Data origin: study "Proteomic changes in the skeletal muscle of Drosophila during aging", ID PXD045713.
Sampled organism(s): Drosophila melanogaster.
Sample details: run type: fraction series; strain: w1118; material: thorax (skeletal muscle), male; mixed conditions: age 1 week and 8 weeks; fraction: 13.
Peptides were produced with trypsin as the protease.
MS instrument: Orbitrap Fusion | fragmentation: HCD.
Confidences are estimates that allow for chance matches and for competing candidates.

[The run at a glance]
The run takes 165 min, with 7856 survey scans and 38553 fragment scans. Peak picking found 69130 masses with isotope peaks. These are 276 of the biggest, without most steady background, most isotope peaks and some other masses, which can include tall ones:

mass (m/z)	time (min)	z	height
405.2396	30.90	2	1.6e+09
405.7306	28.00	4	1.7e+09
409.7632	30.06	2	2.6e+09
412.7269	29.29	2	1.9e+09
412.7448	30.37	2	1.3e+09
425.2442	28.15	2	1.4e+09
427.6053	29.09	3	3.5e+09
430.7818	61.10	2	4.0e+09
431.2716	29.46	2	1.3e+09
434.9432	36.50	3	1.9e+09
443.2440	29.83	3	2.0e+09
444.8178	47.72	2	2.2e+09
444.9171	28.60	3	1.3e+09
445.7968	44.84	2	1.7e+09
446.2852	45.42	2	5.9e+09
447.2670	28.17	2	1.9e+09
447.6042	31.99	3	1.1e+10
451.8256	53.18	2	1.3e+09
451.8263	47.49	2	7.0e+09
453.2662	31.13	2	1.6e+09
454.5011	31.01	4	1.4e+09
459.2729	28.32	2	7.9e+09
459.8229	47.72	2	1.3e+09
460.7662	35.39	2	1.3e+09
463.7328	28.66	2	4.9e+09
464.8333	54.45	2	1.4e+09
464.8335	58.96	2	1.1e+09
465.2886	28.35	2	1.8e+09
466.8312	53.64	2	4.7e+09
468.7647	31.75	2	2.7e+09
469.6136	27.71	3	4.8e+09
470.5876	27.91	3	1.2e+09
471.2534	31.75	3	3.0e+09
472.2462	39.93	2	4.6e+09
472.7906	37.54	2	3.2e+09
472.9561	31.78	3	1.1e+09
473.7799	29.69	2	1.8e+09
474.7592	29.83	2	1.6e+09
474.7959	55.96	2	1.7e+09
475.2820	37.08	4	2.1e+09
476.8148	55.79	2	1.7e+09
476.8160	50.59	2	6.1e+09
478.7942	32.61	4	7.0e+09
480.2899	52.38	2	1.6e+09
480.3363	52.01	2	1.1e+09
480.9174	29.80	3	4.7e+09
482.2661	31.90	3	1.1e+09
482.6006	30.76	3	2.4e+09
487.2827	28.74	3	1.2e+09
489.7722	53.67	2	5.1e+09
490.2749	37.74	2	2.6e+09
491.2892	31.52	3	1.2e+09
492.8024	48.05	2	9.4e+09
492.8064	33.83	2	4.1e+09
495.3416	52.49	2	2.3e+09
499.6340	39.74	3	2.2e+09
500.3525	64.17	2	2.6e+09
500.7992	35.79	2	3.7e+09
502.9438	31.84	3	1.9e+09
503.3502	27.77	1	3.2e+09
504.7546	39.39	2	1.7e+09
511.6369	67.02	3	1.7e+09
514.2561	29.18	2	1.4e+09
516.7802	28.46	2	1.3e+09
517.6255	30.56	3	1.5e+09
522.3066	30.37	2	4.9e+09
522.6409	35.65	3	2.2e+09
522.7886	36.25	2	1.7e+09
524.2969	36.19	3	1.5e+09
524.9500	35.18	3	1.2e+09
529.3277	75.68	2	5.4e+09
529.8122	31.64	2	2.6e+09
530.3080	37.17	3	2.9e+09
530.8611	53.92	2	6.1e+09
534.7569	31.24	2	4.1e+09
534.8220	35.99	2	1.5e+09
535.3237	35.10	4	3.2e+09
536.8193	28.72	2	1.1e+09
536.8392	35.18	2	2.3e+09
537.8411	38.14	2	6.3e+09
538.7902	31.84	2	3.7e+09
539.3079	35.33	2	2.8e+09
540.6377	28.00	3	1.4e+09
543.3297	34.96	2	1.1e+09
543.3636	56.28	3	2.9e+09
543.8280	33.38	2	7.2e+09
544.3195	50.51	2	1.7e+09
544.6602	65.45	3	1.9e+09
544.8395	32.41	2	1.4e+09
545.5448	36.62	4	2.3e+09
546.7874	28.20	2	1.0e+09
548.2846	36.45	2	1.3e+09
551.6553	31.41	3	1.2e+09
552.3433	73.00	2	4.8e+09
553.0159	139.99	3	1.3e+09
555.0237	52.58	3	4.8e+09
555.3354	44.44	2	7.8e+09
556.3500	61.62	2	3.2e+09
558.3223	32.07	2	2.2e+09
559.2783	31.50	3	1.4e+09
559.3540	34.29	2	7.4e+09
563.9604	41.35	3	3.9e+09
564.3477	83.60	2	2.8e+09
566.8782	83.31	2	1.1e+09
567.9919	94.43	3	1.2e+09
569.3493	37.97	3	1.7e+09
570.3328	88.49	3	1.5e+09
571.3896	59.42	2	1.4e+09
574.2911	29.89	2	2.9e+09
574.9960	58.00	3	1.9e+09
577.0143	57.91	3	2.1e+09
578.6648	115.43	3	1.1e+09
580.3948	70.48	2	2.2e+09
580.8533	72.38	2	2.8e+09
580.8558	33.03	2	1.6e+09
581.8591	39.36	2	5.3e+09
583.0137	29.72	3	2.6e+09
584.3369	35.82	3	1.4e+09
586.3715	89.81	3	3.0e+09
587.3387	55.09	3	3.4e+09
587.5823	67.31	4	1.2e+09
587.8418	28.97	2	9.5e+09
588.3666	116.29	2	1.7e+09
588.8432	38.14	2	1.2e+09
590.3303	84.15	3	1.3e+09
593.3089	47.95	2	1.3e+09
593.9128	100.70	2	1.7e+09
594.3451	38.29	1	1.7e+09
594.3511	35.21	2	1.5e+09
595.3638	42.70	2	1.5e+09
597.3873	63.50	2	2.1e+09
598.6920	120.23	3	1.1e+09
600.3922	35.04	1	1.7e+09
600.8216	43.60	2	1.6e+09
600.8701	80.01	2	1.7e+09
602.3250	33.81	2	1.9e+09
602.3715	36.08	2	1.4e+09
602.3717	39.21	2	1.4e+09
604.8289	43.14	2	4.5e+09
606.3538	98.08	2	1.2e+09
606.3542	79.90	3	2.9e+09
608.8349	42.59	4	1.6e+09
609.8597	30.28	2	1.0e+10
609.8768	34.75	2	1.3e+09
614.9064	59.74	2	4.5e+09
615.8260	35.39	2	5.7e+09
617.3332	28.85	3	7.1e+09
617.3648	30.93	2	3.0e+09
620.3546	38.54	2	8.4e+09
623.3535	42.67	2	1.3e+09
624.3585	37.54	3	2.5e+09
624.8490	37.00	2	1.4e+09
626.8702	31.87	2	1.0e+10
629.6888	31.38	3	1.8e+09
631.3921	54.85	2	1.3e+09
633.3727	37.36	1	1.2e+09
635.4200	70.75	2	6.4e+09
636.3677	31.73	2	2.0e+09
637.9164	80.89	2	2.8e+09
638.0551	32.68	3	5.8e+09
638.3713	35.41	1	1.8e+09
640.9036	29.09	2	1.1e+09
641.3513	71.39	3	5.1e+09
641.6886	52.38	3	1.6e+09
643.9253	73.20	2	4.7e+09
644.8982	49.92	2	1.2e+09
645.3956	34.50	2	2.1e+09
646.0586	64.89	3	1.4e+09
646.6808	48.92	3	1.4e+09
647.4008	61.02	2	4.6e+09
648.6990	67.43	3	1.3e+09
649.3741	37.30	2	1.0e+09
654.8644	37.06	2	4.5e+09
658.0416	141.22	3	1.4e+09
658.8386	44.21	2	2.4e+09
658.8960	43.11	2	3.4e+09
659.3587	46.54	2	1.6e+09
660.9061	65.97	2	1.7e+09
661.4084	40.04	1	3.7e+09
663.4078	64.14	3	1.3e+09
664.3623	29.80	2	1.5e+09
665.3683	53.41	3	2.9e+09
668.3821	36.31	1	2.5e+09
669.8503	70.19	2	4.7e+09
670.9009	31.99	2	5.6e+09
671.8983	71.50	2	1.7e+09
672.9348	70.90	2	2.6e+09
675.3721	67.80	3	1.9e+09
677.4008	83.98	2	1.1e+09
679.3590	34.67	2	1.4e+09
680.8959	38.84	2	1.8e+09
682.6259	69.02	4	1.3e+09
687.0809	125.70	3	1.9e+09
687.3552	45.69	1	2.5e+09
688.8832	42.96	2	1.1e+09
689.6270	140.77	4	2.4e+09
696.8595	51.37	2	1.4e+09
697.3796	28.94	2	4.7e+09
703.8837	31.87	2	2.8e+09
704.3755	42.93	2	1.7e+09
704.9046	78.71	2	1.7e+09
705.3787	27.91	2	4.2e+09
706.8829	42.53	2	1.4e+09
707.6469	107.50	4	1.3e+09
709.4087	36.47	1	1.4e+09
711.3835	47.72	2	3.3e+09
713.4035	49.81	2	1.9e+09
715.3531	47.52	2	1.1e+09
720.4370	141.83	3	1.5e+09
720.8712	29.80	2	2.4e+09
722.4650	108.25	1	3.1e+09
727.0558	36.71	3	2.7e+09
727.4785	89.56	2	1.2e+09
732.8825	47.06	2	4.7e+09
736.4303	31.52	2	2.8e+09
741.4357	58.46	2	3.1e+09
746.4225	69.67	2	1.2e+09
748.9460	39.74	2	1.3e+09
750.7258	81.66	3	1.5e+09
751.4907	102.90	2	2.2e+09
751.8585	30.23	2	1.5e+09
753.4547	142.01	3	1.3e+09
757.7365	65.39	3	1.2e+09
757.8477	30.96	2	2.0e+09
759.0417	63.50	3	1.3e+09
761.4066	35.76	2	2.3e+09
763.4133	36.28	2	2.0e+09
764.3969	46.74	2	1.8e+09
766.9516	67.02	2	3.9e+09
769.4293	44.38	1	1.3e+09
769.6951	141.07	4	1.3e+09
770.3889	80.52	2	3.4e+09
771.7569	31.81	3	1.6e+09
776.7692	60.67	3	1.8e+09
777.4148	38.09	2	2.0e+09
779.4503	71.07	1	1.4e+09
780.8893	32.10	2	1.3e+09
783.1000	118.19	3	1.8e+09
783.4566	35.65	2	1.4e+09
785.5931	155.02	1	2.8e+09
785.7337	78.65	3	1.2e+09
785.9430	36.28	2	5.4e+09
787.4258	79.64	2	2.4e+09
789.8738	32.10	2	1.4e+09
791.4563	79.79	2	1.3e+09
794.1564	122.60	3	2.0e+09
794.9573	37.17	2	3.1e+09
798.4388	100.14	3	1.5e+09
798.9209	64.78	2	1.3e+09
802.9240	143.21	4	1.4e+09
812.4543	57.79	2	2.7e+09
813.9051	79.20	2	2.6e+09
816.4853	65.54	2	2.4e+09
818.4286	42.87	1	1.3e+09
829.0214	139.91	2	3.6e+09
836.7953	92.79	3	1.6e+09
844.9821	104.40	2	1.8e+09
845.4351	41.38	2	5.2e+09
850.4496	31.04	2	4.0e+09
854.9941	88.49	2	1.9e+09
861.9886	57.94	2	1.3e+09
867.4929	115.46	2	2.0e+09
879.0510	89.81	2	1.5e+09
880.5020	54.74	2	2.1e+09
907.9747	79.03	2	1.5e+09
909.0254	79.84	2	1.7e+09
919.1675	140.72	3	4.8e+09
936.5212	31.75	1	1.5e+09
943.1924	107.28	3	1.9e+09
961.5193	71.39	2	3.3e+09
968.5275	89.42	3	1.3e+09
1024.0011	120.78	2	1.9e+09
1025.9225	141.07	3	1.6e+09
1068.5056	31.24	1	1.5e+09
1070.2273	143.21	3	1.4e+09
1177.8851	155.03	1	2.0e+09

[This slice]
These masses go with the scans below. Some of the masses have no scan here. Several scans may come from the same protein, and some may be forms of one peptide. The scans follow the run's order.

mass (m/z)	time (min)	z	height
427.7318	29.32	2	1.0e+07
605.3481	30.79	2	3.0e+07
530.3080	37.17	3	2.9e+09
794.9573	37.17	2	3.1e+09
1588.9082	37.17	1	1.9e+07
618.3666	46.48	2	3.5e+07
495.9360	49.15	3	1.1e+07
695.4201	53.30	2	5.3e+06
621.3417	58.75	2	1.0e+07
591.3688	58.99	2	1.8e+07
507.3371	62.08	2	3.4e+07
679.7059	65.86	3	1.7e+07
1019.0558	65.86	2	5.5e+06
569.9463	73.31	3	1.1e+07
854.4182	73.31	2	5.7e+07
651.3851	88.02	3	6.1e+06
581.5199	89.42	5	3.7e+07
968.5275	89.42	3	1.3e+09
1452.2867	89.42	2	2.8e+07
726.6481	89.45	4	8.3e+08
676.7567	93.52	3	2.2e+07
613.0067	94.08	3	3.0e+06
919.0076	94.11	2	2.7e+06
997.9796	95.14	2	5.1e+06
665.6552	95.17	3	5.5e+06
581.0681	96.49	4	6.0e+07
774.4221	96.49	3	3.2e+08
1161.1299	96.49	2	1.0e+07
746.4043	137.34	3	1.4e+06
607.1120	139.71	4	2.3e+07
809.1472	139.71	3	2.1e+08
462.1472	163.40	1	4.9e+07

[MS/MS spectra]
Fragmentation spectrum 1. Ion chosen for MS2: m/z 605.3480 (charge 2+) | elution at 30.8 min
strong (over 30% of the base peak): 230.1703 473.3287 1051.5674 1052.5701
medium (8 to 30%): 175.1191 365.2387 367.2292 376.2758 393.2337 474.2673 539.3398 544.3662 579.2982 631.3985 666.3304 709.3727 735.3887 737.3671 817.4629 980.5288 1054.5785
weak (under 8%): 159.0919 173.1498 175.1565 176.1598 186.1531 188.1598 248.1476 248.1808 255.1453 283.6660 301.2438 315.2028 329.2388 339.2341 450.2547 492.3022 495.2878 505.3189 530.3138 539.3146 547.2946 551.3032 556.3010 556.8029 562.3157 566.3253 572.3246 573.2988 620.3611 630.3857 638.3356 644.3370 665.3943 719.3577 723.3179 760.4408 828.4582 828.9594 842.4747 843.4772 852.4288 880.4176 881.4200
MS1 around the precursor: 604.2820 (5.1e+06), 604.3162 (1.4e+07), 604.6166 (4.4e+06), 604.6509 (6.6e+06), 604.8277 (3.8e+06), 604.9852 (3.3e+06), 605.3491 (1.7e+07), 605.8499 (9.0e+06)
Hits:
1. [+229.1629]-YGESAPK[+229.1629] - 0.99
From: Cytochrome c oxidase assembly factor 3, mitochondrial (Ccdc56, P0DKM0)
Marked peaks: 230.1703 whole tag, 365.2387 a1, 376.2758 y1, 393.2337 b1, 450.2547 b2, 473.3287 y2, 544.3662 y3, 551.3032 a3, 579.2982 b3, 631.3985 y4, 638.3356 a4, 666.3304 b4, 709.3727 a5, 719.3577 b5-H2O, 737.3671 b5, 760.4408 y5, 817.4629 y6

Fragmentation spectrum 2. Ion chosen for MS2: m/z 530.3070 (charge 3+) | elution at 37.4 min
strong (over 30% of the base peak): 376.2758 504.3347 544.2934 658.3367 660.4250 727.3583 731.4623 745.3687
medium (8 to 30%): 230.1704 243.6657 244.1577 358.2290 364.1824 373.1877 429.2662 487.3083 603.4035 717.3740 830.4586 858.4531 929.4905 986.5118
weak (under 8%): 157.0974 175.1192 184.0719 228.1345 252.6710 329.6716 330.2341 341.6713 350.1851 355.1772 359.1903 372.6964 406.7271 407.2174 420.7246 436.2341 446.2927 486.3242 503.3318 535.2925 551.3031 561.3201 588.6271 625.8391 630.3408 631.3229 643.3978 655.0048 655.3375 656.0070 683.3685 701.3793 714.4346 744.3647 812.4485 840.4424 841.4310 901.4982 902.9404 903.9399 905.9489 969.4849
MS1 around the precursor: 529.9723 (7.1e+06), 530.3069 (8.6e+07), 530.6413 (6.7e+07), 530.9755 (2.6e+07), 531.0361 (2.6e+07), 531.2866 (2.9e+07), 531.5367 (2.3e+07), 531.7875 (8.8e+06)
Hits:
1. [+229.1629]-QADNSLAGVQK[+229.1629] - 0.99
From: Alpha-actinin, sarcomeric (Actn, P18091)
Marked peaks: 157.0974 GV internal, 228.1345 VQ internal, 230.1704 whole tag, 244.1577 y2-NH3++, 252.6710 y2++, 330.2341 a1, 358.2290 b1, 376.2758 y1, 429.2662 b2, 486.3242 y2-H2O, 487.3083 y2-NH3, 504.3347 y2, 544.2934 b3, 603.4035 y3, 630.3408 a4, 643.3978 y4-NH3, 658.3367 b4, 660.4250 y4, 714.4346 y5-NH3, 717.3740 a5, 727.3583 b5-H2O, 731.4623 y5, 745.3687 b5, 830.4586 a6, 840.4424 b6-H2O, 841.4310 b6-NH3, 858.4531 b6, 901.4982 a7, 929.4905 b7, 969.4849 b8-NH3, 986.5118 b8

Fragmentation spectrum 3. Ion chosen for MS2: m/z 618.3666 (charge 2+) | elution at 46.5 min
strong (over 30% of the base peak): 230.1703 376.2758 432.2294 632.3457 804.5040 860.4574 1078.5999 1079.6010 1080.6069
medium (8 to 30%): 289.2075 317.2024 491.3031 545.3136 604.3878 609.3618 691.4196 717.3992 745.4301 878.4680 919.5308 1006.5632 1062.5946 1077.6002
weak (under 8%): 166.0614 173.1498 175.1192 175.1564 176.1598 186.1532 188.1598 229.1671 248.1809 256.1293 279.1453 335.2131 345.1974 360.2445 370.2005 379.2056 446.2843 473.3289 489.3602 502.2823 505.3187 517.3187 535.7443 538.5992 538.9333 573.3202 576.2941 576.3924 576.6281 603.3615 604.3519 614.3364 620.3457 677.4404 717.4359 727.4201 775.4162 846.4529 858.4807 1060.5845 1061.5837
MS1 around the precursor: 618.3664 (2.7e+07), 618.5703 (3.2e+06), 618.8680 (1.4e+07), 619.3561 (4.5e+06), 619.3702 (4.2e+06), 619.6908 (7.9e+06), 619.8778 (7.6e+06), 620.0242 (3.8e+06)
Hits:
1. [+229.1629]-SDLSLDK[+229.1629] - 0.99
From: Large ribosomal subunit protein mL62 (CG6094, A0AQ14)
Marked peaks: 230.1703 whole tag, 289.2075 a1, 317.2024 b1, 376.2758 y1, 432.2294 b2, 491.3031 y2, 517.3187 a3, 545.3136 b3, 604.3519 a4, 604.3878 y3, 609.3618 prec-H2O++, 614.3364 b4-H2O, 632.3457 b4, 691.4196 y4, 717.4359 a5, 727.4201 b5-H2O, 745.4301 b5, 804.5040 y5, 860.4574 b6, 919.5308 y6

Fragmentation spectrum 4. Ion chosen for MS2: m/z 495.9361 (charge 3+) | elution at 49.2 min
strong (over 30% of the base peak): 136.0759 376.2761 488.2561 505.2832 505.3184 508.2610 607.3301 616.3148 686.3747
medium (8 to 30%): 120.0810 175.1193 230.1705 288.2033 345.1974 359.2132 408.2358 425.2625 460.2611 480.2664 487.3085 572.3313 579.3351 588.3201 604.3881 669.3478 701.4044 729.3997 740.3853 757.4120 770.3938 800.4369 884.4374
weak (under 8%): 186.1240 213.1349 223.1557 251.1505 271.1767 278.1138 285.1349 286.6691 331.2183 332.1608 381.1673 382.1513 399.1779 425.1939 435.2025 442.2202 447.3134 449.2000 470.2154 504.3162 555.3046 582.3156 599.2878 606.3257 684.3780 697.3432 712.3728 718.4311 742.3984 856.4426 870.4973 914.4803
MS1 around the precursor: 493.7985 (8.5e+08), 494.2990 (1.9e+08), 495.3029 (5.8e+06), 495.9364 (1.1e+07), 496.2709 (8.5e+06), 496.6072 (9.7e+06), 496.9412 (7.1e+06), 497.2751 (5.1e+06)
Hits:
1. [+229.1629]-EEQLANFHIR - 0.90
From: Protein tyrosine phosphatase 36E, isoform A (Ptp36E, Q9VJ95)
Marked peaks: 120.0810 immonium F, 175.1193 y1, 213.1349 y3++, 223.1557 HI-CO internal, 230.1705 whole tag, 251.1505 HI internal, 271.1767 y2-NH3, 285.1349 FH internal, 286.6691 y4++, 288.2033 y2, 331.2183 a1, 359.2132 b1, 399.1779 NFH internal, 408.2358 y3-NH3, 425.2625 y3, 460.2611 a2, 470.2154 ANFH internal, 488.2561 b2, 555.3046 y4-NH3, 572.3313 y4, 588.3201 a3, 599.2878 b3-NH3, 616.3148 b3, 669.3478 y5-NH3, 686.3747 y5, 701.4044 a4, 712.3728 b4-NH3, 729.3997 b4, 740.3853 y6-NH3, 757.4120 y6, 800.4369 b5, 870.4973 y7, 914.4803 b6
Likely co-fragmented peptide: [+229.1629]-DYVYNVEK[+229.1629] (3+, m/z 496.61): 376.2761 y1, 505.3184 y2, 508.2610 b2, 604.3881 y3, 607.3301 b3, 718.4311 y4, 770.3938 b4, 884.4374 b5

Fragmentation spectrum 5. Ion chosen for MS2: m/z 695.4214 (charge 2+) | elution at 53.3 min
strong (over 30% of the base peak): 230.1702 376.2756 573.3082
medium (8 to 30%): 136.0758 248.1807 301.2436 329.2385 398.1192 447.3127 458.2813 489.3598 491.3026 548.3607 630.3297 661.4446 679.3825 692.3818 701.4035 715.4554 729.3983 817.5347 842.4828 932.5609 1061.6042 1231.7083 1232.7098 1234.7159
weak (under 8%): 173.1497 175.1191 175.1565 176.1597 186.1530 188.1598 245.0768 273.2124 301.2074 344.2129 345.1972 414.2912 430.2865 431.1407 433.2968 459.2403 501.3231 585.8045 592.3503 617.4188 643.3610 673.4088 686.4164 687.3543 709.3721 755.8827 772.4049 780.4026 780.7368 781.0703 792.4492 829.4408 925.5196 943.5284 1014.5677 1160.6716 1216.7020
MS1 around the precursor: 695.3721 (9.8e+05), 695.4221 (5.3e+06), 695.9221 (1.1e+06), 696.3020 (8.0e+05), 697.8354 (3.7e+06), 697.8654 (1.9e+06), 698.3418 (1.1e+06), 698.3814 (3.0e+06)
Hits:
1. [+229.1629]-VEDGVLTAK[+229.1629] - 0.99
From: AT13969p (PIG-F, Q8MTV3)
Marked peaks: 230.1702 whole tag, 245.0768 ED internal, 301.2436 a1, 329.2385 b1, 376.2756 y1, 430.2865 a2, 447.3127 y2, 458.2813 b2, 548.3607 y3, 573.3082 b3, 630.3297 b4, 661.4446 y4, 686.4164 prec-H2O++, 701.4035 a5, 729.3983 b5, 817.5347 y6, 842.4828 b6, 925.5196 b7-H2O, 932.5609 y7, 943.5284 b7, 1014.5677 b8, 1061.6042 y8

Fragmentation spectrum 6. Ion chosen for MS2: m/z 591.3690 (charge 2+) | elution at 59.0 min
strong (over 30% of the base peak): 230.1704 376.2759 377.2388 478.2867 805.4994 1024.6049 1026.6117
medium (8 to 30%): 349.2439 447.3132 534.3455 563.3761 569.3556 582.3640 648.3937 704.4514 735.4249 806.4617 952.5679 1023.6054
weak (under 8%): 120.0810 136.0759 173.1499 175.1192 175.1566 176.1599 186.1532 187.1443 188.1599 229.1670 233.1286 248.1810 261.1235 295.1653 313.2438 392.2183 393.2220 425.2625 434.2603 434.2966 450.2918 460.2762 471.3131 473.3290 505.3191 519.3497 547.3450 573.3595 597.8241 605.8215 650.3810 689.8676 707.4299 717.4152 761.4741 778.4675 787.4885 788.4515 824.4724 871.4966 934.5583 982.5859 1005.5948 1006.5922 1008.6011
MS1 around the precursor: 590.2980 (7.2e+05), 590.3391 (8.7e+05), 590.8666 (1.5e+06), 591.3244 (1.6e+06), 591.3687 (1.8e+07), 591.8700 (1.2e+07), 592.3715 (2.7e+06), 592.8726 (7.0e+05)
Hits:
1. [+229.1629]-FTLGSAK[+229.1629] - 0.95
From: valine--tRNA ligase (ValRS-m, Q9VSR7)
Marked peaks: 120.0810 immonium F, 230.1704 whole tag, 349.2439 a1, 376.2759 y1, 377.2388 b1, 447.3132 y2, 450.2918 a2, 460.2762 b2-H2O, 478.2867 b2, 534.3455 y3, 563.3761 a3, 573.3595 b3-H2O, 582.3640 prec-H2O++, 648.3937 b4, 704.4514 y5, 707.4299 a5, 717.4152 b5-H2O, 735.4249 b5, 778.4675 a6, 787.4885 y6-H2O, 788.4515 b6-H2O, 805.4994 y6, 806.4617 b6

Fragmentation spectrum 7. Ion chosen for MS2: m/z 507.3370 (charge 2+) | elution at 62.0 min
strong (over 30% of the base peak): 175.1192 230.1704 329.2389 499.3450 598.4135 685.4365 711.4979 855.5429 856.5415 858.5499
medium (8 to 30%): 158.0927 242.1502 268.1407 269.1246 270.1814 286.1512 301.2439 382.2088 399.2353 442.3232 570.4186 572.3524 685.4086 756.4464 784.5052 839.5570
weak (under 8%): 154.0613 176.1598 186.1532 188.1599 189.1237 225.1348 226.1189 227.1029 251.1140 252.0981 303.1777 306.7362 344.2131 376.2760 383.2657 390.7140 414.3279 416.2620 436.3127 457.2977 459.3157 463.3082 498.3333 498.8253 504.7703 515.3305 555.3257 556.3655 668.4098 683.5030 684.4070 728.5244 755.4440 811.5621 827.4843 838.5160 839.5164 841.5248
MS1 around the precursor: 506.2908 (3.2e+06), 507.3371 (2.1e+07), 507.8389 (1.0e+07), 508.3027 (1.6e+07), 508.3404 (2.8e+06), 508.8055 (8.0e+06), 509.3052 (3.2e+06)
Hits:
1. [+229.1629]-VLGVLQR - 0.99
From: Trifunctional purine biosynthetic protein adenosine-3 (Gart, P00967)
Marked peaks: 158.0927 y1-NH3, 175.1192 y1, 230.1704 whole tag, 242.1502 LQ internal, 270.1814 LGV internal, 286.1512 y2-NH3, 301.2439 a1, 303.1777 y2, 329.2389 b1, 383.2657 LGVL internal, 399.2353 y3-NH3, 414.3279 a2, 416.2620 y3, 442.3232 b2, 498.3333 prec-H2O++, 498.8253 prec-NH3++, 499.3450 b3, 515.3305 y4, 555.3257 y5-NH3, 570.4186 a4, 572.3524 y5, 598.4135 b4, 668.4098 y6-NH3, 683.5030 a5, 685.4365 y6, 711.4979 b5, 811.5621 a6, 839.5570 b6

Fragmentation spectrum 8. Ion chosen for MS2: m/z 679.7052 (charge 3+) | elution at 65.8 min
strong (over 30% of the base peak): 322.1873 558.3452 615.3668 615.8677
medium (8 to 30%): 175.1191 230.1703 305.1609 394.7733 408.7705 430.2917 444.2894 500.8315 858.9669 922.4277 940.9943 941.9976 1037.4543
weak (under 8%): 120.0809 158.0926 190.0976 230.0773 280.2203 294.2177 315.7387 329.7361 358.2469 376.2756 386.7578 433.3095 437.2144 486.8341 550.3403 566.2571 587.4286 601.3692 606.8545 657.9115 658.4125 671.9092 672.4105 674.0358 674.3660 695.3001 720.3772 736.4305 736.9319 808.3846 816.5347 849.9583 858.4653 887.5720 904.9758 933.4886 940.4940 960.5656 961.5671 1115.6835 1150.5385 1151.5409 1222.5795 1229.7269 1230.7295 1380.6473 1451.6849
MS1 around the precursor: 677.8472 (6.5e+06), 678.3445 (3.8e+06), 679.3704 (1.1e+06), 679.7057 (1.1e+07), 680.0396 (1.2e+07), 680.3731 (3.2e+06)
Hits:
1. [+229.1629]-K[+229.1629]AGTAIDNIEEDFR - 0.99
From: Alpha-actinin, sarcomeric (Actn, P18091)
Marked peaks: 120.0809 immonium F, 158.0926 y1-NH3, 175.1191 y1, 230.0773 DN internal, 230.1703 whole tag, 294.2177 b1++, 305.1609 y2-NH3, 322.1873 y2, 329.7361 b2++, 358.2469 b3++, 408.7705 b4++, 437.2144 y3, 444.2894 b5++, 500.8315 b6++, 558.3452 b7++, 566.2571 y4, 587.4286 b1, 606.8545 b8-NH3++, 615.3668 b8++, 615.8677 b8++ isotope, 671.9092 b9++, 672.4105 b9++ isotope, 674.0358 prec-NH3+++, 674.3660 prec-NH3+++ isotope, 695.3001 y5, 736.4305 b10++, 736.9319 b10++ isotope, 808.3846 y6, 816.5347 b4, 849.9583 b12-NH3++, 858.4653 b12++, 887.5720 b5, 922.4277 y7, 1037.4543 y8, 1115.6835 b7, 1150.5385 y9, 1151.5409 y9 isotope, 1229.7269 b8, 1230.7295 b8 isotope

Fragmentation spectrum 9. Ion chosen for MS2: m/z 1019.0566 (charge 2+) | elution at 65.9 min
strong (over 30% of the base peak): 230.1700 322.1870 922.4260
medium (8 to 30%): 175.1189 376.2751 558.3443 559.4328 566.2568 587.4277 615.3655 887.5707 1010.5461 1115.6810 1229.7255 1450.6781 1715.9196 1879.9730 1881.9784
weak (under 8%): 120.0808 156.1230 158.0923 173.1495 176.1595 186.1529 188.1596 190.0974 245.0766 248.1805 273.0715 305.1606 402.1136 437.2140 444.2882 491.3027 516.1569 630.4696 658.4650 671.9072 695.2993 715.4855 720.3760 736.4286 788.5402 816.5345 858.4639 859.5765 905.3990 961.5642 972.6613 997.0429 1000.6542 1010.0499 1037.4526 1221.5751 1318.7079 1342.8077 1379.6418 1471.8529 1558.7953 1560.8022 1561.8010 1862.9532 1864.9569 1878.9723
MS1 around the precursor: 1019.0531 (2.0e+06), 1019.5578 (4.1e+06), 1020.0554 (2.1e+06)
Same neutral mass as scan 8, at another charge and at about the same time. Shared peaks include that scan's b12++, y1, y2, y3, y4, y5, y7 and y8.
Hits:
1. [+229.1629]-K[+229.1629]AGTAIDNIEEDFR - 0.99
From: Alpha-actinin, sarcomeric (Actn, P18091)
Marked peaks: 120.0808 immonium F, 158.0923 y1-NH3, 175.1189 y1, 230.1700 whole tag, 245.0766 ED internal, 305.1606 y2-NH3, 322.1870 y2, 437.2140 y3, 558.3443 b7++, 559.4328 a1, 566.2568 y4, 587.4277 b1, 615.3655 b8++, 630.4696 a2, 658.4650 b2, 671.9072 b9++, 695.2993 y5, 715.4855 b3, 736.4286 b10++, 788.5402 a4, 816.5345 b4, 858.4639 b12++, 859.5765 a5, 887.5707 b5, 905.3990 y7-NH3, 922.4260 y7, 972.6613 a6, 1000.6542 b6, 1010.0499 prec-H2O++, 1010.5461 prec-NH3++, 1037.4526 y8, 1115.6810 b7, 1221.5751 y10, 1229.7255 b8, 1342.8077 b9, 1379.6418 y12, 1450.6781 y13, 1471.8529 b10, 1715.9196 b12

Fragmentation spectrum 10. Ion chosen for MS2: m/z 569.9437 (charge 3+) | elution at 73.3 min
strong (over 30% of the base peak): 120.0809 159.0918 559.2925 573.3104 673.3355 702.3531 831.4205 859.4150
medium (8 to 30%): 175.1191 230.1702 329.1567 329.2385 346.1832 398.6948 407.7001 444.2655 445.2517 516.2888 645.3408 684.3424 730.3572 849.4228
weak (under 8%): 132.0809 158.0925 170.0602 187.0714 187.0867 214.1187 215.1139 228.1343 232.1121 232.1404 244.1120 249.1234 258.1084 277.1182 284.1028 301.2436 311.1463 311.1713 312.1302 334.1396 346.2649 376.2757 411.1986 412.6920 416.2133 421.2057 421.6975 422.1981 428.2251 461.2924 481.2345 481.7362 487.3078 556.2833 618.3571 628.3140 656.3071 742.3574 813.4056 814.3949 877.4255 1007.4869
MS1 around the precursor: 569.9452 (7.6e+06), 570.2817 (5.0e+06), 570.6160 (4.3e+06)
Hits:
1. [+229.1629]-VDDNWFEGAVNGR - 0.90
From: Endophilin-A (EndoA, Q8T390)
Marked peaks: 120.0809 immonium F, 158.0925 y1-NH3, 159.0918 immonium W, 175.1191 y1, 187.0714 EG internal, 214.1187 VN internal, 215.1139 y2-NH3, 228.1343 GAV internal, 230.1702 whole tag, 232.1404 y2, 249.1234 FE-CO internal, 258.1084 EGA internal, 277.1182 FE internal, 301.2436 a1, 329.1567 y3-NH3, 329.2385 b1, 334.1396 FEG internal, 346.1832 y3, 416.2133 y8-H2O++, 422.1981 y11+++, 428.2251 y4-NH3, 444.2655 b2, 445.2517 y4, 516.2888 y5, 556.2833 y6-NH3, 559.2925 b3, 573.3104 y6, 645.3408 a4, 656.3071 b4-NH3, 673.3355 b4, 684.3424 y7-H2O, 702.3531 y7, 831.4205 a5, 849.4228 y8, 859.4150 b5

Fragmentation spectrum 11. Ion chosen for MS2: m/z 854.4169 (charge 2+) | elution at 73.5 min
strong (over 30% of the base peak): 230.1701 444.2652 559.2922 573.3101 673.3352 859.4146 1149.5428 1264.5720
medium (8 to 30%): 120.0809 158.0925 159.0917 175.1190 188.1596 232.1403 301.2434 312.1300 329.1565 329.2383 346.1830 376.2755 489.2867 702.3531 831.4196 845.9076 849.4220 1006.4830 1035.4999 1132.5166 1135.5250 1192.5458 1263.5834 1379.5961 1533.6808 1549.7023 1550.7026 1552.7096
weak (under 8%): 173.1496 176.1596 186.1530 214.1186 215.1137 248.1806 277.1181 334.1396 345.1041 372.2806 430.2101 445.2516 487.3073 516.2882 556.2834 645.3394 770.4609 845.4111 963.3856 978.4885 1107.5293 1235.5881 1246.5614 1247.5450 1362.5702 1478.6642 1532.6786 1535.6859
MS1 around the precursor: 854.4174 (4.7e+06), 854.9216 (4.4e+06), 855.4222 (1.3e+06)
The same neutral mass as scan 10, at another charge and at about the same time. Recurring here: that scan's y1, y2, y3, y4, y5, y6, y7 and y8.
Hits:
1. [+229.1629]-VDDNWFEGAVNGR - 0.99
From: Endophilin-A (EndoA, Q8T390)
Marked peaks: 120.0809 immonium F, 158.0925 y1-NH3, 159.0917 immonium W, 175.1190 y1, 214.1186 VN internal, 215.1137 y2-NH3, 230.1701 whole tag, 232.1403 y2, 277.1181 FE internal, 301.2434 a1, 329.1565 y3-NH3, 329.2383 b1, 334.1396 FEG internal, 345.1041 DDN internal, 346.1830 y3, 444.2652 b2, 445.2516 y4, 516.2882 y5, 556.2834 y6-NH3, 559.2922 b3, 573.3101 y6, 645.3394 a4, 673.3352 b4, 702.3531 y7, 831.4196 a5, 845.4111 prec-H2O++, 845.9076 prec-NH3++, 849.4220 y8, 859.4146 b5, 978.4885 a6, 1006.4830 b6, 1035.4999 y9, 1107.5293 a7, 1132.5166 y10-NH3, 1135.5250 b7, 1149.5428 y10, 1192.5458 b8, 1235.5881 a9, 1246.5614 b9-NH3, 1247.5450 y11-NH3, 1263.5834 b9, 1264.5720 y11, 1362.5702 y12-NH3, 1379.5961 y12

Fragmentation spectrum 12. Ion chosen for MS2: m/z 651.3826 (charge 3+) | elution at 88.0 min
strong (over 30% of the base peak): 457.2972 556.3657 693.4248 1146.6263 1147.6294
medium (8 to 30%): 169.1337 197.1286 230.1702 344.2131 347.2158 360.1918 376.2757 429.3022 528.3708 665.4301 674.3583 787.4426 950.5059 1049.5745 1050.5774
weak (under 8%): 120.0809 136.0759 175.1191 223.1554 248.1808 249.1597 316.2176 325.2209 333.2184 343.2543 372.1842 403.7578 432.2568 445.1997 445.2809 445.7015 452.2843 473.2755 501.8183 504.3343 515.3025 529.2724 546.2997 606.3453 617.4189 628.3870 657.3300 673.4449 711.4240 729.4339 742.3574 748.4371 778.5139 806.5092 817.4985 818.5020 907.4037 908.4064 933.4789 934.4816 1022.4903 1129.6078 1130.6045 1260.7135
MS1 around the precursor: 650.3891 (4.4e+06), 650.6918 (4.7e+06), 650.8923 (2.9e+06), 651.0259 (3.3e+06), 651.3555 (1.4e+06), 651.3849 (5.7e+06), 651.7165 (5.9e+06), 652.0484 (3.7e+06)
Hits:
1. [+229.1629]-NLVHLPVYLQNSGLR - 0.99
From: Ankyrin repeat-rich membrane spanning, isoform P (Arms, Q9W2I0)
Marked peaks: 136.0759 immonium Y, 169.1337 PV-CO internal, 175.1191 y1, 197.1286 PV internal, 230.1702 whole tag, 316.2176 a1, 344.2131 b1, 347.2158 b4++, 360.1918 PVY internal, 403.7578 b5++, 429.3022 a2, 432.2568 y4, 452.2843 b6++, 457.2972 b2, 473.2755 LPVY internal, 501.8183 b7++, 528.3708 a3, 529.2724 y5-NH3, 546.2997 y5, 556.3657 b3, 657.3300 y6-NH3, 665.4301 a4, 674.3583 y6, 693.4248 b4, 778.5139 a5, 787.4426 y7, 806.5092 b5, 933.4789 y8-NH3, 934.4816 y8-NH3 isotope, 950.5059 y8, 1049.5745 y9, 1050.5774 y9 isotope, 1129.6078 y10-NH3, 1130.6045 y10-NH3 isotope, 1146.6263 y10, 1147.6294 y10 isotope

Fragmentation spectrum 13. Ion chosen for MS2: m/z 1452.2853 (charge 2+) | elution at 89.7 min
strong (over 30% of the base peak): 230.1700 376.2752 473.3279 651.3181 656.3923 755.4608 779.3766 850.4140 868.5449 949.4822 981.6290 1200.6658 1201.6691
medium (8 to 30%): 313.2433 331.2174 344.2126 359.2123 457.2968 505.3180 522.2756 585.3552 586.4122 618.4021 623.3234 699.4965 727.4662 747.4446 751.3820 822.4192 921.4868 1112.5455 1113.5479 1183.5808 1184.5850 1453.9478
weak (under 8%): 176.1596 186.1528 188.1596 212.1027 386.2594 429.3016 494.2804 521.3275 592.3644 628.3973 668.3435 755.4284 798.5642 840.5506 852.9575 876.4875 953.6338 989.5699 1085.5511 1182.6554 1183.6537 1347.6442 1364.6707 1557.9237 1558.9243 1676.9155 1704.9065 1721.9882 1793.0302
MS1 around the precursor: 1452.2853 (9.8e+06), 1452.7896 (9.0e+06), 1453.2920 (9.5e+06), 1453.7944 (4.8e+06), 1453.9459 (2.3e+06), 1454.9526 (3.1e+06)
Hits:
1. [+229.1629]-EYEQAVYAYK[+229.1629]PNIEELEK[+229.1629] - 0.99
From: Alpha-actinin, sarcomeric (Actn, P18091)
Marked peaks: 230.1700 whole tag, 331.2174 a1, 359.2123 b1, 376.2752 y1, 494.2804 a2, 505.3180 y2, 522.2756 b2, 592.3644 AYK[+229.1629] internal, 618.4021 y3, 623.3234 a3, 651.3181 b3, 747.4446 y4, 751.3820 a4, 755.4284 YAYK[+229.1629] internal, 779.3766 b4, 822.4192 a5, 850.4140 b5, 876.4875 y5, 921.4868 a6, 949.4822 b6, 989.5699 y6, 1112.5455 b7, 1113.5479 b7 isotope, 1182.6554 y8-H2O, 1183.5808 b8, 1183.6537 y8-H2O isotope, 1184.5850 b8 isotope, 1200.6658 y8, 1201.6691 y8 isotope, 1557.9237 y9, 1558.9243 y9 isotope

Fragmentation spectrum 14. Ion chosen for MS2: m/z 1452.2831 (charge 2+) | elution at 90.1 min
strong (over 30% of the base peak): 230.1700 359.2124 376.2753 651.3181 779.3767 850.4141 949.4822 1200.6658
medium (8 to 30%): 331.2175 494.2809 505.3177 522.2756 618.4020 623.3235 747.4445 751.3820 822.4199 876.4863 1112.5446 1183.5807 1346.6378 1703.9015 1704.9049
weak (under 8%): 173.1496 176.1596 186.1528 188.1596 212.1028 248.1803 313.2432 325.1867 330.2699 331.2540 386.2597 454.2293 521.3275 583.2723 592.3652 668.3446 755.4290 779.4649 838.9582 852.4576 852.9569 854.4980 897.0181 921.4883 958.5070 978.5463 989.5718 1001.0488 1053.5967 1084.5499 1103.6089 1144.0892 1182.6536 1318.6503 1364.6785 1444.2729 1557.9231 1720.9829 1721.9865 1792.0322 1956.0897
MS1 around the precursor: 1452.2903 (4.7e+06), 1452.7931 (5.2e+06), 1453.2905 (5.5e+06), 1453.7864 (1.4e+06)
The same precursor as scan 13 and at about the same time. Shared peaks include that scan's y1, y2, y3, y4, y5, y6, y8 and y9.
Hits:
1. [+229.1629]-EYEQAVYAYK[+229.1629]PNIEELEK[+229.1629] - 0.99
From: Alpha-actinin, sarcomeric (Actn, P18091)
Marked peaks: 212.1028 PN internal, 230.1700 whole tag, 325.1867 PNI internal, 331.2175 a1, 359.2124 b1, 376.2753 y1, 454.2293 PNIE internal, 494.2809 a2, 505.3177 y2, 521.3275 YK[+229.1629] internal, 522.2756 b2, 583.2723 PNIEE internal, 592.3652 AYK[+229.1629] internal, 618.4020 y3, 623.3235 a3, 651.3181 b3, 747.4445 y4, 751.3820 a4, 755.4290 YAYK[+229.1629] internal, 779.3767 b4, 779.4649 y9++, 822.4199 a5, 850.4141 b5, 852.4576 b10++, 852.9569 b10++ isotope, 876.4863 y5, 921.4883 a6, 949.4822 b6, 989.5718 y6, 1084.5499 a7, 1103.6089 y7, 1112.5446 b7, 1182.6536 y8-H2O, 1183.5807 b8, 1200.6658 y8, 1318.6503 a9, 1346.6378 b9, 1557.9231 y9, 1703.9015 b10, 1704.9049 b10 isotope, 1720.9829 y10, 1721.9865 y10 isotope, 1792.0322 y11

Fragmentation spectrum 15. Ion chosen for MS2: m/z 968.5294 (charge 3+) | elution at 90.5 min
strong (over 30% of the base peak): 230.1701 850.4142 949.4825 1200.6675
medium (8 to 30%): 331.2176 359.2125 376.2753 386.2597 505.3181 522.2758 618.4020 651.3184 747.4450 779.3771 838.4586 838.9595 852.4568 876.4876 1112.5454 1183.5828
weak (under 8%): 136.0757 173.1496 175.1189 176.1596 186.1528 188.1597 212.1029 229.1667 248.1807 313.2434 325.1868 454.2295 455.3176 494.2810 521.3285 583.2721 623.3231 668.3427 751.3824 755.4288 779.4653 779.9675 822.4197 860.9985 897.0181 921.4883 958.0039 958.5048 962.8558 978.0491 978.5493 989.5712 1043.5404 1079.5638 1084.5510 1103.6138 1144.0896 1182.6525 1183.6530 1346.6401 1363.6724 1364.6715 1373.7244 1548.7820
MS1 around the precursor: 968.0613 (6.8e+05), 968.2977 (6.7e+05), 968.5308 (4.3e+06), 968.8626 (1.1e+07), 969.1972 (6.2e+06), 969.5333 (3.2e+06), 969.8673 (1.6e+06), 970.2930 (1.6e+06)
Same neutral mass as scan 13, in a different charge state. Recurring here: scan 13's b8, y1, y2, y3, y4, y5, y6 and y8.
Hits:
1. [+229.1629]-EYEQAVYAYK[+229.1629]PNIEELEK[+229.1629] - 0.99
From: Alpha-actinin, sarcomeric (Actn, P18091)
Marked peaks: 136.0757 immonium Y, 212.1029 PN internal, 230.1701 whole tag, 325.1868 PNI internal, 331.2176 a1, 359.2125 b1, 376.2753 y1, 454.2295 PNIE internal, 455.3176 K[+229.1629]P internal, 494.2810 a2, 505.3181 y2, 521.3285 YK[+229.1629] internal, 522.2758 b2, 583.2721 PNIEE internal, 618.4020 y3, 623.3231 a3, 651.3184 b3, 747.4450 y4, 751.3824 a4, 755.4288 YAYK[+229.1629] internal, 779.3771 b4, 779.4653 y9++, 779.9675 y9++ isotope, 822.4197 a5, 850.4142 b5, 852.4568 b10++, 860.9985 y10++, 876.4876 y5, 921.4883 a6, 949.4825 b6, 958.0039 b12++, 958.5048 b12++ isotope, 962.8558 prec-NH3+++, 978.0491 y12++, 978.5493 y12++ isotope, 989.5712 y6, 1084.5510 a7, 1103.6138 y7, 1112.5454 b7, 1182.6525 y8-H2O, 1183.5828 b8, 1183.6530 y8-H2O isotope, 1200.6675 y8, 1346.6401 b9

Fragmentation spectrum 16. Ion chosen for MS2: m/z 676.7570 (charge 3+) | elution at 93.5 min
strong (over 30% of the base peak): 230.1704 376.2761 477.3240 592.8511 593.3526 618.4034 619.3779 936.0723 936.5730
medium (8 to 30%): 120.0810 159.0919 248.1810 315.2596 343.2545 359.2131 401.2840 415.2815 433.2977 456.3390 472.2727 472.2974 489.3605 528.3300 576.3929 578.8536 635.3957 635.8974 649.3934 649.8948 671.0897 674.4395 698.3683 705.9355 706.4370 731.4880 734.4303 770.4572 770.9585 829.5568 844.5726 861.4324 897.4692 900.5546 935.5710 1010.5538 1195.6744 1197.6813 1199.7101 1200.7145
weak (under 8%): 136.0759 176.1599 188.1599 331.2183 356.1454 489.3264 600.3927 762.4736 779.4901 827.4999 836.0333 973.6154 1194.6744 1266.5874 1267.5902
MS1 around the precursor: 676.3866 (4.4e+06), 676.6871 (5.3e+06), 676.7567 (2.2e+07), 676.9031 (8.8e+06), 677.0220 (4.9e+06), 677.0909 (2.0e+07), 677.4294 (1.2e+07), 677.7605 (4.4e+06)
Hits:
1. [+229.1629]-ELK[+229.1629]PEELIEIK[+229.1629] - 0.99
From: Pre-mRNA-processing factor 19 (Prp19, Q7KLW9)
Marked peaks: 230.1704 whole tag, 331.2183 a1, 356.1454 PEE internal, 359.2131 b1, 376.2761 y1, 415.2815 b3++, 472.2974 b2, 489.3605 y2, 528.3300 b5++, 592.8511 b6++, 593.3526 b6++ isotope, 600.3927 y3-H2O, 618.4034 y3, 649.3934 b7++, 649.8948 b7++ isotope, 705.9355 b8++, 706.4370 b8++ isotope, 731.4880 y4, 770.4572 b9++, 829.5568 b3, 844.5726 y5, 973.6154 y6, 1199.7101 y8, 1200.7145 y8 isotope

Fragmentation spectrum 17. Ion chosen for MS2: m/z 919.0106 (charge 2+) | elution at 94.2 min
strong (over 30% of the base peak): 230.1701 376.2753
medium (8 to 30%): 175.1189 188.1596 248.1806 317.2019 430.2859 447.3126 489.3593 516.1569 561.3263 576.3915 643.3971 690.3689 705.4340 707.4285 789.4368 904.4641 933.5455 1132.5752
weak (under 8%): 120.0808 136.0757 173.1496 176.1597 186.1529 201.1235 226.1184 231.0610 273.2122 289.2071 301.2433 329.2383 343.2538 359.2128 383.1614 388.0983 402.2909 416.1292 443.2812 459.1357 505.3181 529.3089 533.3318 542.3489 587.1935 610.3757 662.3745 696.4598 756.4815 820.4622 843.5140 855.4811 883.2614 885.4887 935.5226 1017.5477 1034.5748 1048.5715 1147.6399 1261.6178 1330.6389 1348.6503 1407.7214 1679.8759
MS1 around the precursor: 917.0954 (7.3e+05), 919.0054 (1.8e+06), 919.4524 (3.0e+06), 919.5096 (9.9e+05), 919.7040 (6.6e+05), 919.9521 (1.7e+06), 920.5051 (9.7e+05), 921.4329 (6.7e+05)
Hits:
1. [+229.1629]-SLMEVDLDESIK[+229.1629] - 0.90
From: Replication factor C subunit 1 (Gnf1, P35600)
Marked peaks: 201.1235 SI internal, 230.1701 whole tag, 289.2071 a1, 317.2019 b1, 376.2753 y1, 402.2909 a2, 430.2859 b2, 489.3593 y2, 533.3318 a3, 561.3263 b3, 576.3915 y3, 662.3745 a4, 690.3689 b4, 705.4340 y4, 789.4368 b5, 820.4622 y5, 904.4641 b6, 933.5455 y6, 1017.5477 b7, 1048.5715 y7, 1132.5752 b8, 1147.6399 y8, 1261.6178 b9, 1330.6389 b10-H2O, 1348.6503 b10, 1407.7214 y10

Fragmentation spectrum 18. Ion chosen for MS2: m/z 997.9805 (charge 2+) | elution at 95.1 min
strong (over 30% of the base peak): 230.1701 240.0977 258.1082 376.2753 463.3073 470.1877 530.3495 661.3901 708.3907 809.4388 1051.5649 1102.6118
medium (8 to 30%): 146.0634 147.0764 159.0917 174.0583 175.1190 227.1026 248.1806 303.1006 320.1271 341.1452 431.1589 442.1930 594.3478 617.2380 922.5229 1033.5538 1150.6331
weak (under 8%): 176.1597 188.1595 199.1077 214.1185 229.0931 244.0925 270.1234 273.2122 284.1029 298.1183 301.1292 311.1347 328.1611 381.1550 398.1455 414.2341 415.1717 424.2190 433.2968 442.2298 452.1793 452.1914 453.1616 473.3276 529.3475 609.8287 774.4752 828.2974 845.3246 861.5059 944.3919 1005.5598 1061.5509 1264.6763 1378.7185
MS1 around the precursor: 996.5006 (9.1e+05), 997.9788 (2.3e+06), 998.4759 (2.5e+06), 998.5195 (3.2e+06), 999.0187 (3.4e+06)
Hits:
1. [+42.0106]-MEQWNNVELTNMSK[+229.1629] - 0.99
From: Hydroxylysine kinase (Hykk, Q8SY12)
Marked peaks: 146.0634 a1, 159.0917 immonium W, 174.0583 b1, 214.1185 NV internal, 229.0931 NN internal, 230.1701 whole tag, 240.0977 EQ-H2O internal, 258.1082 EQ internal, 301.1292 WN internal, 303.1006 b2, 328.1611 NNV internal, 376.2753 y1, 415.1717 WNN internal, 431.1589 b3, 463.3073 y2, 594.3478 y3, 617.2380 b4, 708.3907 y4, 809.4388 y5, 828.2974 b6-NH3, 845.3246 b6, 922.5229 y6, 944.3919 b7, 1033.5538 y7-H2O, 1051.5649 y7, 1150.6331 y8, 1264.6763 y9, 1378.7185 y10

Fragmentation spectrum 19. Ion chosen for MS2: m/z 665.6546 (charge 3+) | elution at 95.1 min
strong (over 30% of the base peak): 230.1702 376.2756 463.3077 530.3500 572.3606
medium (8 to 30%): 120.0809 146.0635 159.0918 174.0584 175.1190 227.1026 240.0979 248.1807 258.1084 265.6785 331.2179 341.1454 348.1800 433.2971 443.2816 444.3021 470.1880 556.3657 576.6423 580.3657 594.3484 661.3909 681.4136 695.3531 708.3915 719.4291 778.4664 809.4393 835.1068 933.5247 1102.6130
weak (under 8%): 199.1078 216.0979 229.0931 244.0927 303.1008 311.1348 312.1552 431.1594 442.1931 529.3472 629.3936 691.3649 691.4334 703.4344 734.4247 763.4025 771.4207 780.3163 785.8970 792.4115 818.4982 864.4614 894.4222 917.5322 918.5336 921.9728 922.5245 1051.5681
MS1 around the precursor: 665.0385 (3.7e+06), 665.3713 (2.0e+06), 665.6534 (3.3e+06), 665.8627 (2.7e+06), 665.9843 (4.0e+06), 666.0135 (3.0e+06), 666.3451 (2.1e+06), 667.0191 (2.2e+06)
The same neutral mass as scan 18, at another charge and at about the same time. The peaks in common include scan 18's b3, y1, y2, y3, y4, y5, y6 and y7.
Hits:
1. [+42.0106]-MEQWNNVELTNMSK[+229.1629] - 0.99
From: Hydroxylysine kinase (Hykk, Q8SY12)
Marked peaks: 146.0635 a1, 159.0918 immonium W, 174.0584 b1, 230.1702 whole tag, 303.1008 b2, 376.2756 y1, 431.1594 b3, 463.3077 y2, 594.3484 y3, 691.3649 y4-NH3, 708.3915 y4, 792.4115 y5-NH3, 809.4393 y5, 922.5245 y6, 1051.5681 y7

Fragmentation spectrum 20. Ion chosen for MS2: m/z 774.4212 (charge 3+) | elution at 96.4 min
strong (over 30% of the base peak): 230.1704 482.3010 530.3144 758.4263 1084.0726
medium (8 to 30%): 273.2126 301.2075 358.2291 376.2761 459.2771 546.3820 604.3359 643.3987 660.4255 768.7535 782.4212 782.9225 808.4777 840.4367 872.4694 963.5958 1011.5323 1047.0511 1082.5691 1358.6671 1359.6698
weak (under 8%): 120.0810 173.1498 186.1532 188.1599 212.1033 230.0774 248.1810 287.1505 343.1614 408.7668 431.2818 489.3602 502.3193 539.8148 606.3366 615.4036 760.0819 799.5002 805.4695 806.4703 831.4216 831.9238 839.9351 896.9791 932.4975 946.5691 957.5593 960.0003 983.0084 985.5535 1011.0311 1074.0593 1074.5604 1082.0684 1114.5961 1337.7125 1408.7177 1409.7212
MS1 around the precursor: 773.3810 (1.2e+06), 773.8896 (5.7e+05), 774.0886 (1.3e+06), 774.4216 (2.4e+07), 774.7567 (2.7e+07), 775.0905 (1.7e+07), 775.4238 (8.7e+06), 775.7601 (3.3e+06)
Hits:
1. [+229.1629]-AGTAIDNIEEDFRNGLK[+229.1629] - 0.99
From: Alpha-actinin, sarcomeric (Actn, P18091)
Marked peaks: 120.0810 immonium F, 230.0774 DN internal, 230.1704 whole tag, 273.2126 a1, 301.2075 b1, 343.1614 IDN internal, 358.2291 b2, 376.2761 y1, 408.7668 y5++, 431.2818 a3, 459.2771 b3, 482.3010 y6++, 489.3602 y2, 502.3193 a4, 530.3144 b4, 539.8148 y7++, 546.3820 y3, 604.3359 y8++, 615.4036 a5, 643.3987 b5, 660.4255 y4, 758.4263 b6, 768.7535 prec-NH3+++, 782.4212 y11++, 782.9225 y11++ isotope, 799.5002 y5-NH3, 831.4216 b13++, 831.9238 b13++ isotope, 839.9351 y12++, 840.4367 y12++ isotope, 872.4694 b7, 946.5691 y6-NH3, 957.5593 a8, 963.5958 y6, 985.5535 b8, 1011.0311 y16++, 1114.5961 b9, 1358.6671 b11, 1359.6698 b11 isotope

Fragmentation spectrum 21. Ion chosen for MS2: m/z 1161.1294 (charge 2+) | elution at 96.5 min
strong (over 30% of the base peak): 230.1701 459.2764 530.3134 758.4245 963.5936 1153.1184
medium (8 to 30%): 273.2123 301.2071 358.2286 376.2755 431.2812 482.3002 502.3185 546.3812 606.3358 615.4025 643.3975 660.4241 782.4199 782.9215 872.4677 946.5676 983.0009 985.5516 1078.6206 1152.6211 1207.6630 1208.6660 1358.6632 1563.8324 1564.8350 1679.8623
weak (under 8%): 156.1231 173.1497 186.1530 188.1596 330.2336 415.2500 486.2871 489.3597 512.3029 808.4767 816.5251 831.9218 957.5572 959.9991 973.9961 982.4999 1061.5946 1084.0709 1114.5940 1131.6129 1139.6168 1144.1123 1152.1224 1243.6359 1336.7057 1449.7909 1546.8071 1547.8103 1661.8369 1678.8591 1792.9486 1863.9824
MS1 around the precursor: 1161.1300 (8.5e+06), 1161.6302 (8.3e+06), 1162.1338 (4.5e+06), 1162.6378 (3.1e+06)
Same neutral mass as scan 20, in a different charge state and at about the same time. Recurring here: scan 20's b9, b11, y1, y2, y3, y4, y6 and y11++.
Hits:
1. [+229.1629]-AGTAIDNIEEDFRNGLK[+229.1629] - 0.99
From: Alpha-actinin, sarcomeric (Actn, P18091)
Marked peaks: 230.1701 whole tag, 273.2123 a1, 301.2071 b1, 330.2336 a2, 358.2286 b2, 376.2755 y1, 431.2812 a3, 459.2764 b3, 489.3597 y2, 502.3185 a4, 512.3029 b4-H2O, 530.3134 b4, 546.3812 y3, 615.4025 a5, 643.3975 b5, 660.4241 y4, 758.4245 b6, 782.4199 y11++, 782.9215 y11++ isotope, 816.5251 y5, 872.4677 b7, 946.5676 y6-NH3, 957.5572 a8, 963.5936 y6, 973.9961 y15-NH3++, 985.5516 b8, 1061.5946 y7-NH3, 1078.6206 y7, 1114.5940 b9, 1152.1224 prec-H2O++, 1152.6211 prec-NH3++, 1153.1184 prec-NH3++ isotope, 1207.6630 y8, 1208.6660 y8 isotope, 1243.6359 b10, 1336.7057 y9, 1358.6632 b11, 1449.7909 y10, 1546.8071 y11-NH3, 1547.8103 y11-NH3 isotope, 1563.8324 y11, 1564.8350 y11 isotope, 1661.8369 b13, 1678.8591 y12, 1679.8623 y12 isotope

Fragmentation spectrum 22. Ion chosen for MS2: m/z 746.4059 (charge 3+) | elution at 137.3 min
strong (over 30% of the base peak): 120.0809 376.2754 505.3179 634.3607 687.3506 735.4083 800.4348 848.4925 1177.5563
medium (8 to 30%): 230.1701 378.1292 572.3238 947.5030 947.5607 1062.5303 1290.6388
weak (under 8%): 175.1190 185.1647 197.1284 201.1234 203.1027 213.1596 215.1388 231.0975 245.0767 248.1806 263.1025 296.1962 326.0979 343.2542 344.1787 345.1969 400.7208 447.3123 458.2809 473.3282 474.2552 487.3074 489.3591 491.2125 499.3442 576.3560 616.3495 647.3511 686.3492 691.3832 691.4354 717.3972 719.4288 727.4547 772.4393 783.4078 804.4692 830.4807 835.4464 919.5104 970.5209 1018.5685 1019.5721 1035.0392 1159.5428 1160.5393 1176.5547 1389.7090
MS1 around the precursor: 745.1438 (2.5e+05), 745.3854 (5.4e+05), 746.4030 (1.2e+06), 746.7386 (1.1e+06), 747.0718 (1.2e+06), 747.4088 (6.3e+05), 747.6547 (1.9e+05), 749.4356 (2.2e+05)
Hits:
1. [+229.1629]-DINDLFDDIVLTEEK[+229.1629] - 0.99
From: GEO13458p1 (CG33154, A1Z8U7)
Marked peaks: 120.0809 immonium F, 185.1647 IV-CO internal, 197.1284 LT-H2O internal, 203.1027 TE-CO internal, 213.1596 IV internal, 215.1388 LT internal, 230.1701 whole tag, 231.0975 TE internal, 263.1025 FD internal, 344.1787 LTE internal, 345.1969 b1, 376.2754 y1, 378.1292 FDD internal, 458.2809 b2, 487.3074 y2-H2O, 491.2125 DLFD internal, 505.3179 y2, 572.3238 b3, 616.3495 y3-H2O, 634.3607 y3, 687.3506 b4, 717.3972 y4-H2O, 735.4083 y4, 772.4393 a5, 783.4078 b5-NH3, 800.4348 b5, 830.4807 y5-H2O, 848.4925 y5, 919.5104 a6, 947.5030 b6, 947.5607 y6, 1062.5303 b7, 1159.5428 b8-H2O, 1160.5393 b8-NH3, 1177.5563 b8, 1290.6388 b9, 1389.7090 b10

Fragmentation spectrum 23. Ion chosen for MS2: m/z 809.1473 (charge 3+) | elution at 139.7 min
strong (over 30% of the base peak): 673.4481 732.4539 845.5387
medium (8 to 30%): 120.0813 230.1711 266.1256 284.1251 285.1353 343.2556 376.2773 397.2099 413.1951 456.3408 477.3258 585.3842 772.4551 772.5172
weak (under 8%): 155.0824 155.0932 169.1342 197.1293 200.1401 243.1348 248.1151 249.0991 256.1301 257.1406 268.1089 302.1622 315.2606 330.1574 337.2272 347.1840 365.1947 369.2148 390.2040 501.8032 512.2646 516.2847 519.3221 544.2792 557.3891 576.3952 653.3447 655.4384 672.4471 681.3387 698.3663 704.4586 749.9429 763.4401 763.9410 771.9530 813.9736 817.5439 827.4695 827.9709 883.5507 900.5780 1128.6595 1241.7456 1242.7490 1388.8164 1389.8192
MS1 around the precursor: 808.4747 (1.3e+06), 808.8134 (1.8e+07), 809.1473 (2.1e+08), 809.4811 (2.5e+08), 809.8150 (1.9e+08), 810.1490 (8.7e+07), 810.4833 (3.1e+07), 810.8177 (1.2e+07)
Hits:
1. [+229.1629]-LLEFIPGEIFHQVPVTK[+229.1629] - 0.99
From: Hydroxylysine kinase (Hykk, Q8SY12)
Marked peaks: 120.0813 immonium F, 155.0824 PG internal, 169.1342 VP-CO internal, 197.1293 VP internal, 230.1711 whole tag, 243.1348 LE internal, 257.1406 FH-CO internal, 266.1256 HQ internal, 284.1251 PGE internal, 285.1353 FH internal, 315.2606 a1, 337.2272 y4++, 343.2556 b1, 365.1947 HQV internal, 376.2773 y1, 390.2040 LEF internal, 397.2099 IPGE internal, 413.1951 FHQ internal, 456.3408 b2, 477.3258 y2, 512.2646 FHQV internal, 519.3221 y7++, 544.2792 PGEIF internal, 557.3891 a3, 576.3952 y3, 585.3842 b3, 655.4384 y4-H2O, 673.4481 y4, 681.3387 PGEIFH internal, 704.4586 a4, 732.4539 b4, 763.4401 b11++, 763.9410 b11++ isotope, 772.5172 y5, 817.5439 a5, 827.4695 b12++, 827.9709 b12++ isotope, 845.5387 b5, 883.5507 y6-NH3, 900.5780 y6, 1128.6595 b8, 1241.7456 b9, 1242.7490 b9 isotope, 1388.8164 b10, 1389.8192 b10 isotope

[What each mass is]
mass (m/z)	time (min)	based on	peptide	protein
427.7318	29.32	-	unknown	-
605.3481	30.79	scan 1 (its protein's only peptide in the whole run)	[+229.1629]-YGESAPK[+229.1629]	Ccdc56 (rests on one peptide)
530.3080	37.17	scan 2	[+229.1629]-QADNSLAGVQK[+229.1629]	Actn
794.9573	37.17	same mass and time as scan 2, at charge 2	[+229.1629]-QADNSLAGVQK[+229.1629]	Actn
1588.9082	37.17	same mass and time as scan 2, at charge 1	[+229.1629]-QADNSLAGVQK[+229.1629]	Actn
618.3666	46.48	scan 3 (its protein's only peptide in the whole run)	[+229.1629]-SDLSLDK[+229.1629]	Large ribosomal subunit protein mL62 (A0AQ14) (rests on one peptide)
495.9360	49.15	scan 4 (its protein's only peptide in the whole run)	[+229.1629]-EEQLANFHIR	Ptp36E (rests on one peptide)
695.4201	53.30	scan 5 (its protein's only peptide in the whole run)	[+229.1629]-VEDGVLTAK[+229.1629]	PIG-F (rests on one peptide)
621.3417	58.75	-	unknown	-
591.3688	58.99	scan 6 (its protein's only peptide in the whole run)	[+229.1629]-FTLGSAK[+229.1629]	ValRS-m (rests on one peptide)
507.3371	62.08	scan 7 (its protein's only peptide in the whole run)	[+229.1629]-VLGVLQR	Gart (rests on one peptide)
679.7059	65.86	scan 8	[+229.1629]-K[+229.1629]AGTAIDNIEEDFR	Actn
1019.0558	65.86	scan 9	[+229.1629]-K[+229.1629]AGTAIDNIEEDFR	Actn
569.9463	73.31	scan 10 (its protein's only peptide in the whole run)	[+229.1629]-VDDNWFEGAVNGR	EndoA (rests on one peptide)
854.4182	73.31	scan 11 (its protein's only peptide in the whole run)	[+229.1629]-VDDNWFEGAVNGR	EndoA (rests on one peptide)
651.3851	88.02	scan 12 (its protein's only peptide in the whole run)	[+229.1629]-NLVHLPVYLQNSGLR	Arms (rests on one peptide)
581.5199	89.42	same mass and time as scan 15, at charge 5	[+229.1629]-EYEQAVYAYK[+229.1629]PNIEELEK[+229.1629]	Actn
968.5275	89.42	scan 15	[+229.1629]-EYEQAVYAYK[+229.1629]PNIEELEK[+229.1629]	Actn
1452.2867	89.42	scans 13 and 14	[+229.1629]-EYEQAVYAYK[+229.1629]PNIEELEK[+229.1629]	Actn
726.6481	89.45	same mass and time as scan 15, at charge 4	[+229.1629]-EYEQAVYAYK[+229.1629]PNIEELEK[+229.1629]	Actn
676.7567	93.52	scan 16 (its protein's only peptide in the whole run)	[+229.1629]-ELK[+229.1629]PEELIEIK[+229.1629]	Prp19 (rests on one peptide)
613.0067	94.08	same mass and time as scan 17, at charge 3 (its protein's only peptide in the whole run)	[+229.1629]-SLMEVDLDESIK[+229.1629]	Gnf1 (rests on one peptide)
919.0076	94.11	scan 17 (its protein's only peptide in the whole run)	[+229.1629]-SLMEVDLDESIK[+229.1629]	Gnf1 (rests on one peptide)
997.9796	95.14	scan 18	[+42.0106]-MEQWNNVELTNMSK[+229.1629]	Hykk
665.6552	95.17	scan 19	[+42.0106]-MEQWNNVELTNMSK[+229.1629]	Hykk
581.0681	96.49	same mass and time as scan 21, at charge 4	[+229.1629]-AGTAIDNIEEDFRNGLK[+229.1629]	Actn
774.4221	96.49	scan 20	[+229.1629]-AGTAIDNIEEDFRNGLK[+229.1629]	Actn
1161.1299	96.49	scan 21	[+229.1629]-AGTAIDNIEEDFRNGLK[+229.1629]	Actn
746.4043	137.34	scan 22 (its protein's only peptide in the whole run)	[+229.1629]-DINDLFDDIVLTEEK[+229.1629]	GEO13458p1 (A1Z8U7) (rests on one peptide)
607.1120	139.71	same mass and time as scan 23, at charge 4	[+229.1629]-LLEFIPGEIFHQVPVTK[+229.1629]	Hykk
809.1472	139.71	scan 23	[+229.1629]-LLEFIPGEIFHQVPVTK[+229.1629]	Hykk
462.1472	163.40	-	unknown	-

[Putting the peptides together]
- Scans 2, 8, 9, 13, 14, 15, 20 and 21: 4 peptides of Alpha-actinin, sarcomeric (Actn, P18091). These scans cover residues 50-67, 333-343 and 705-722 of its 924 residues.
- Scans 18, 19 and 23: 2 peptides of Hydroxylysine kinase (Hykk, Q8SY12). These scans cover residues 1-14 and 177-193 of its 417 residues.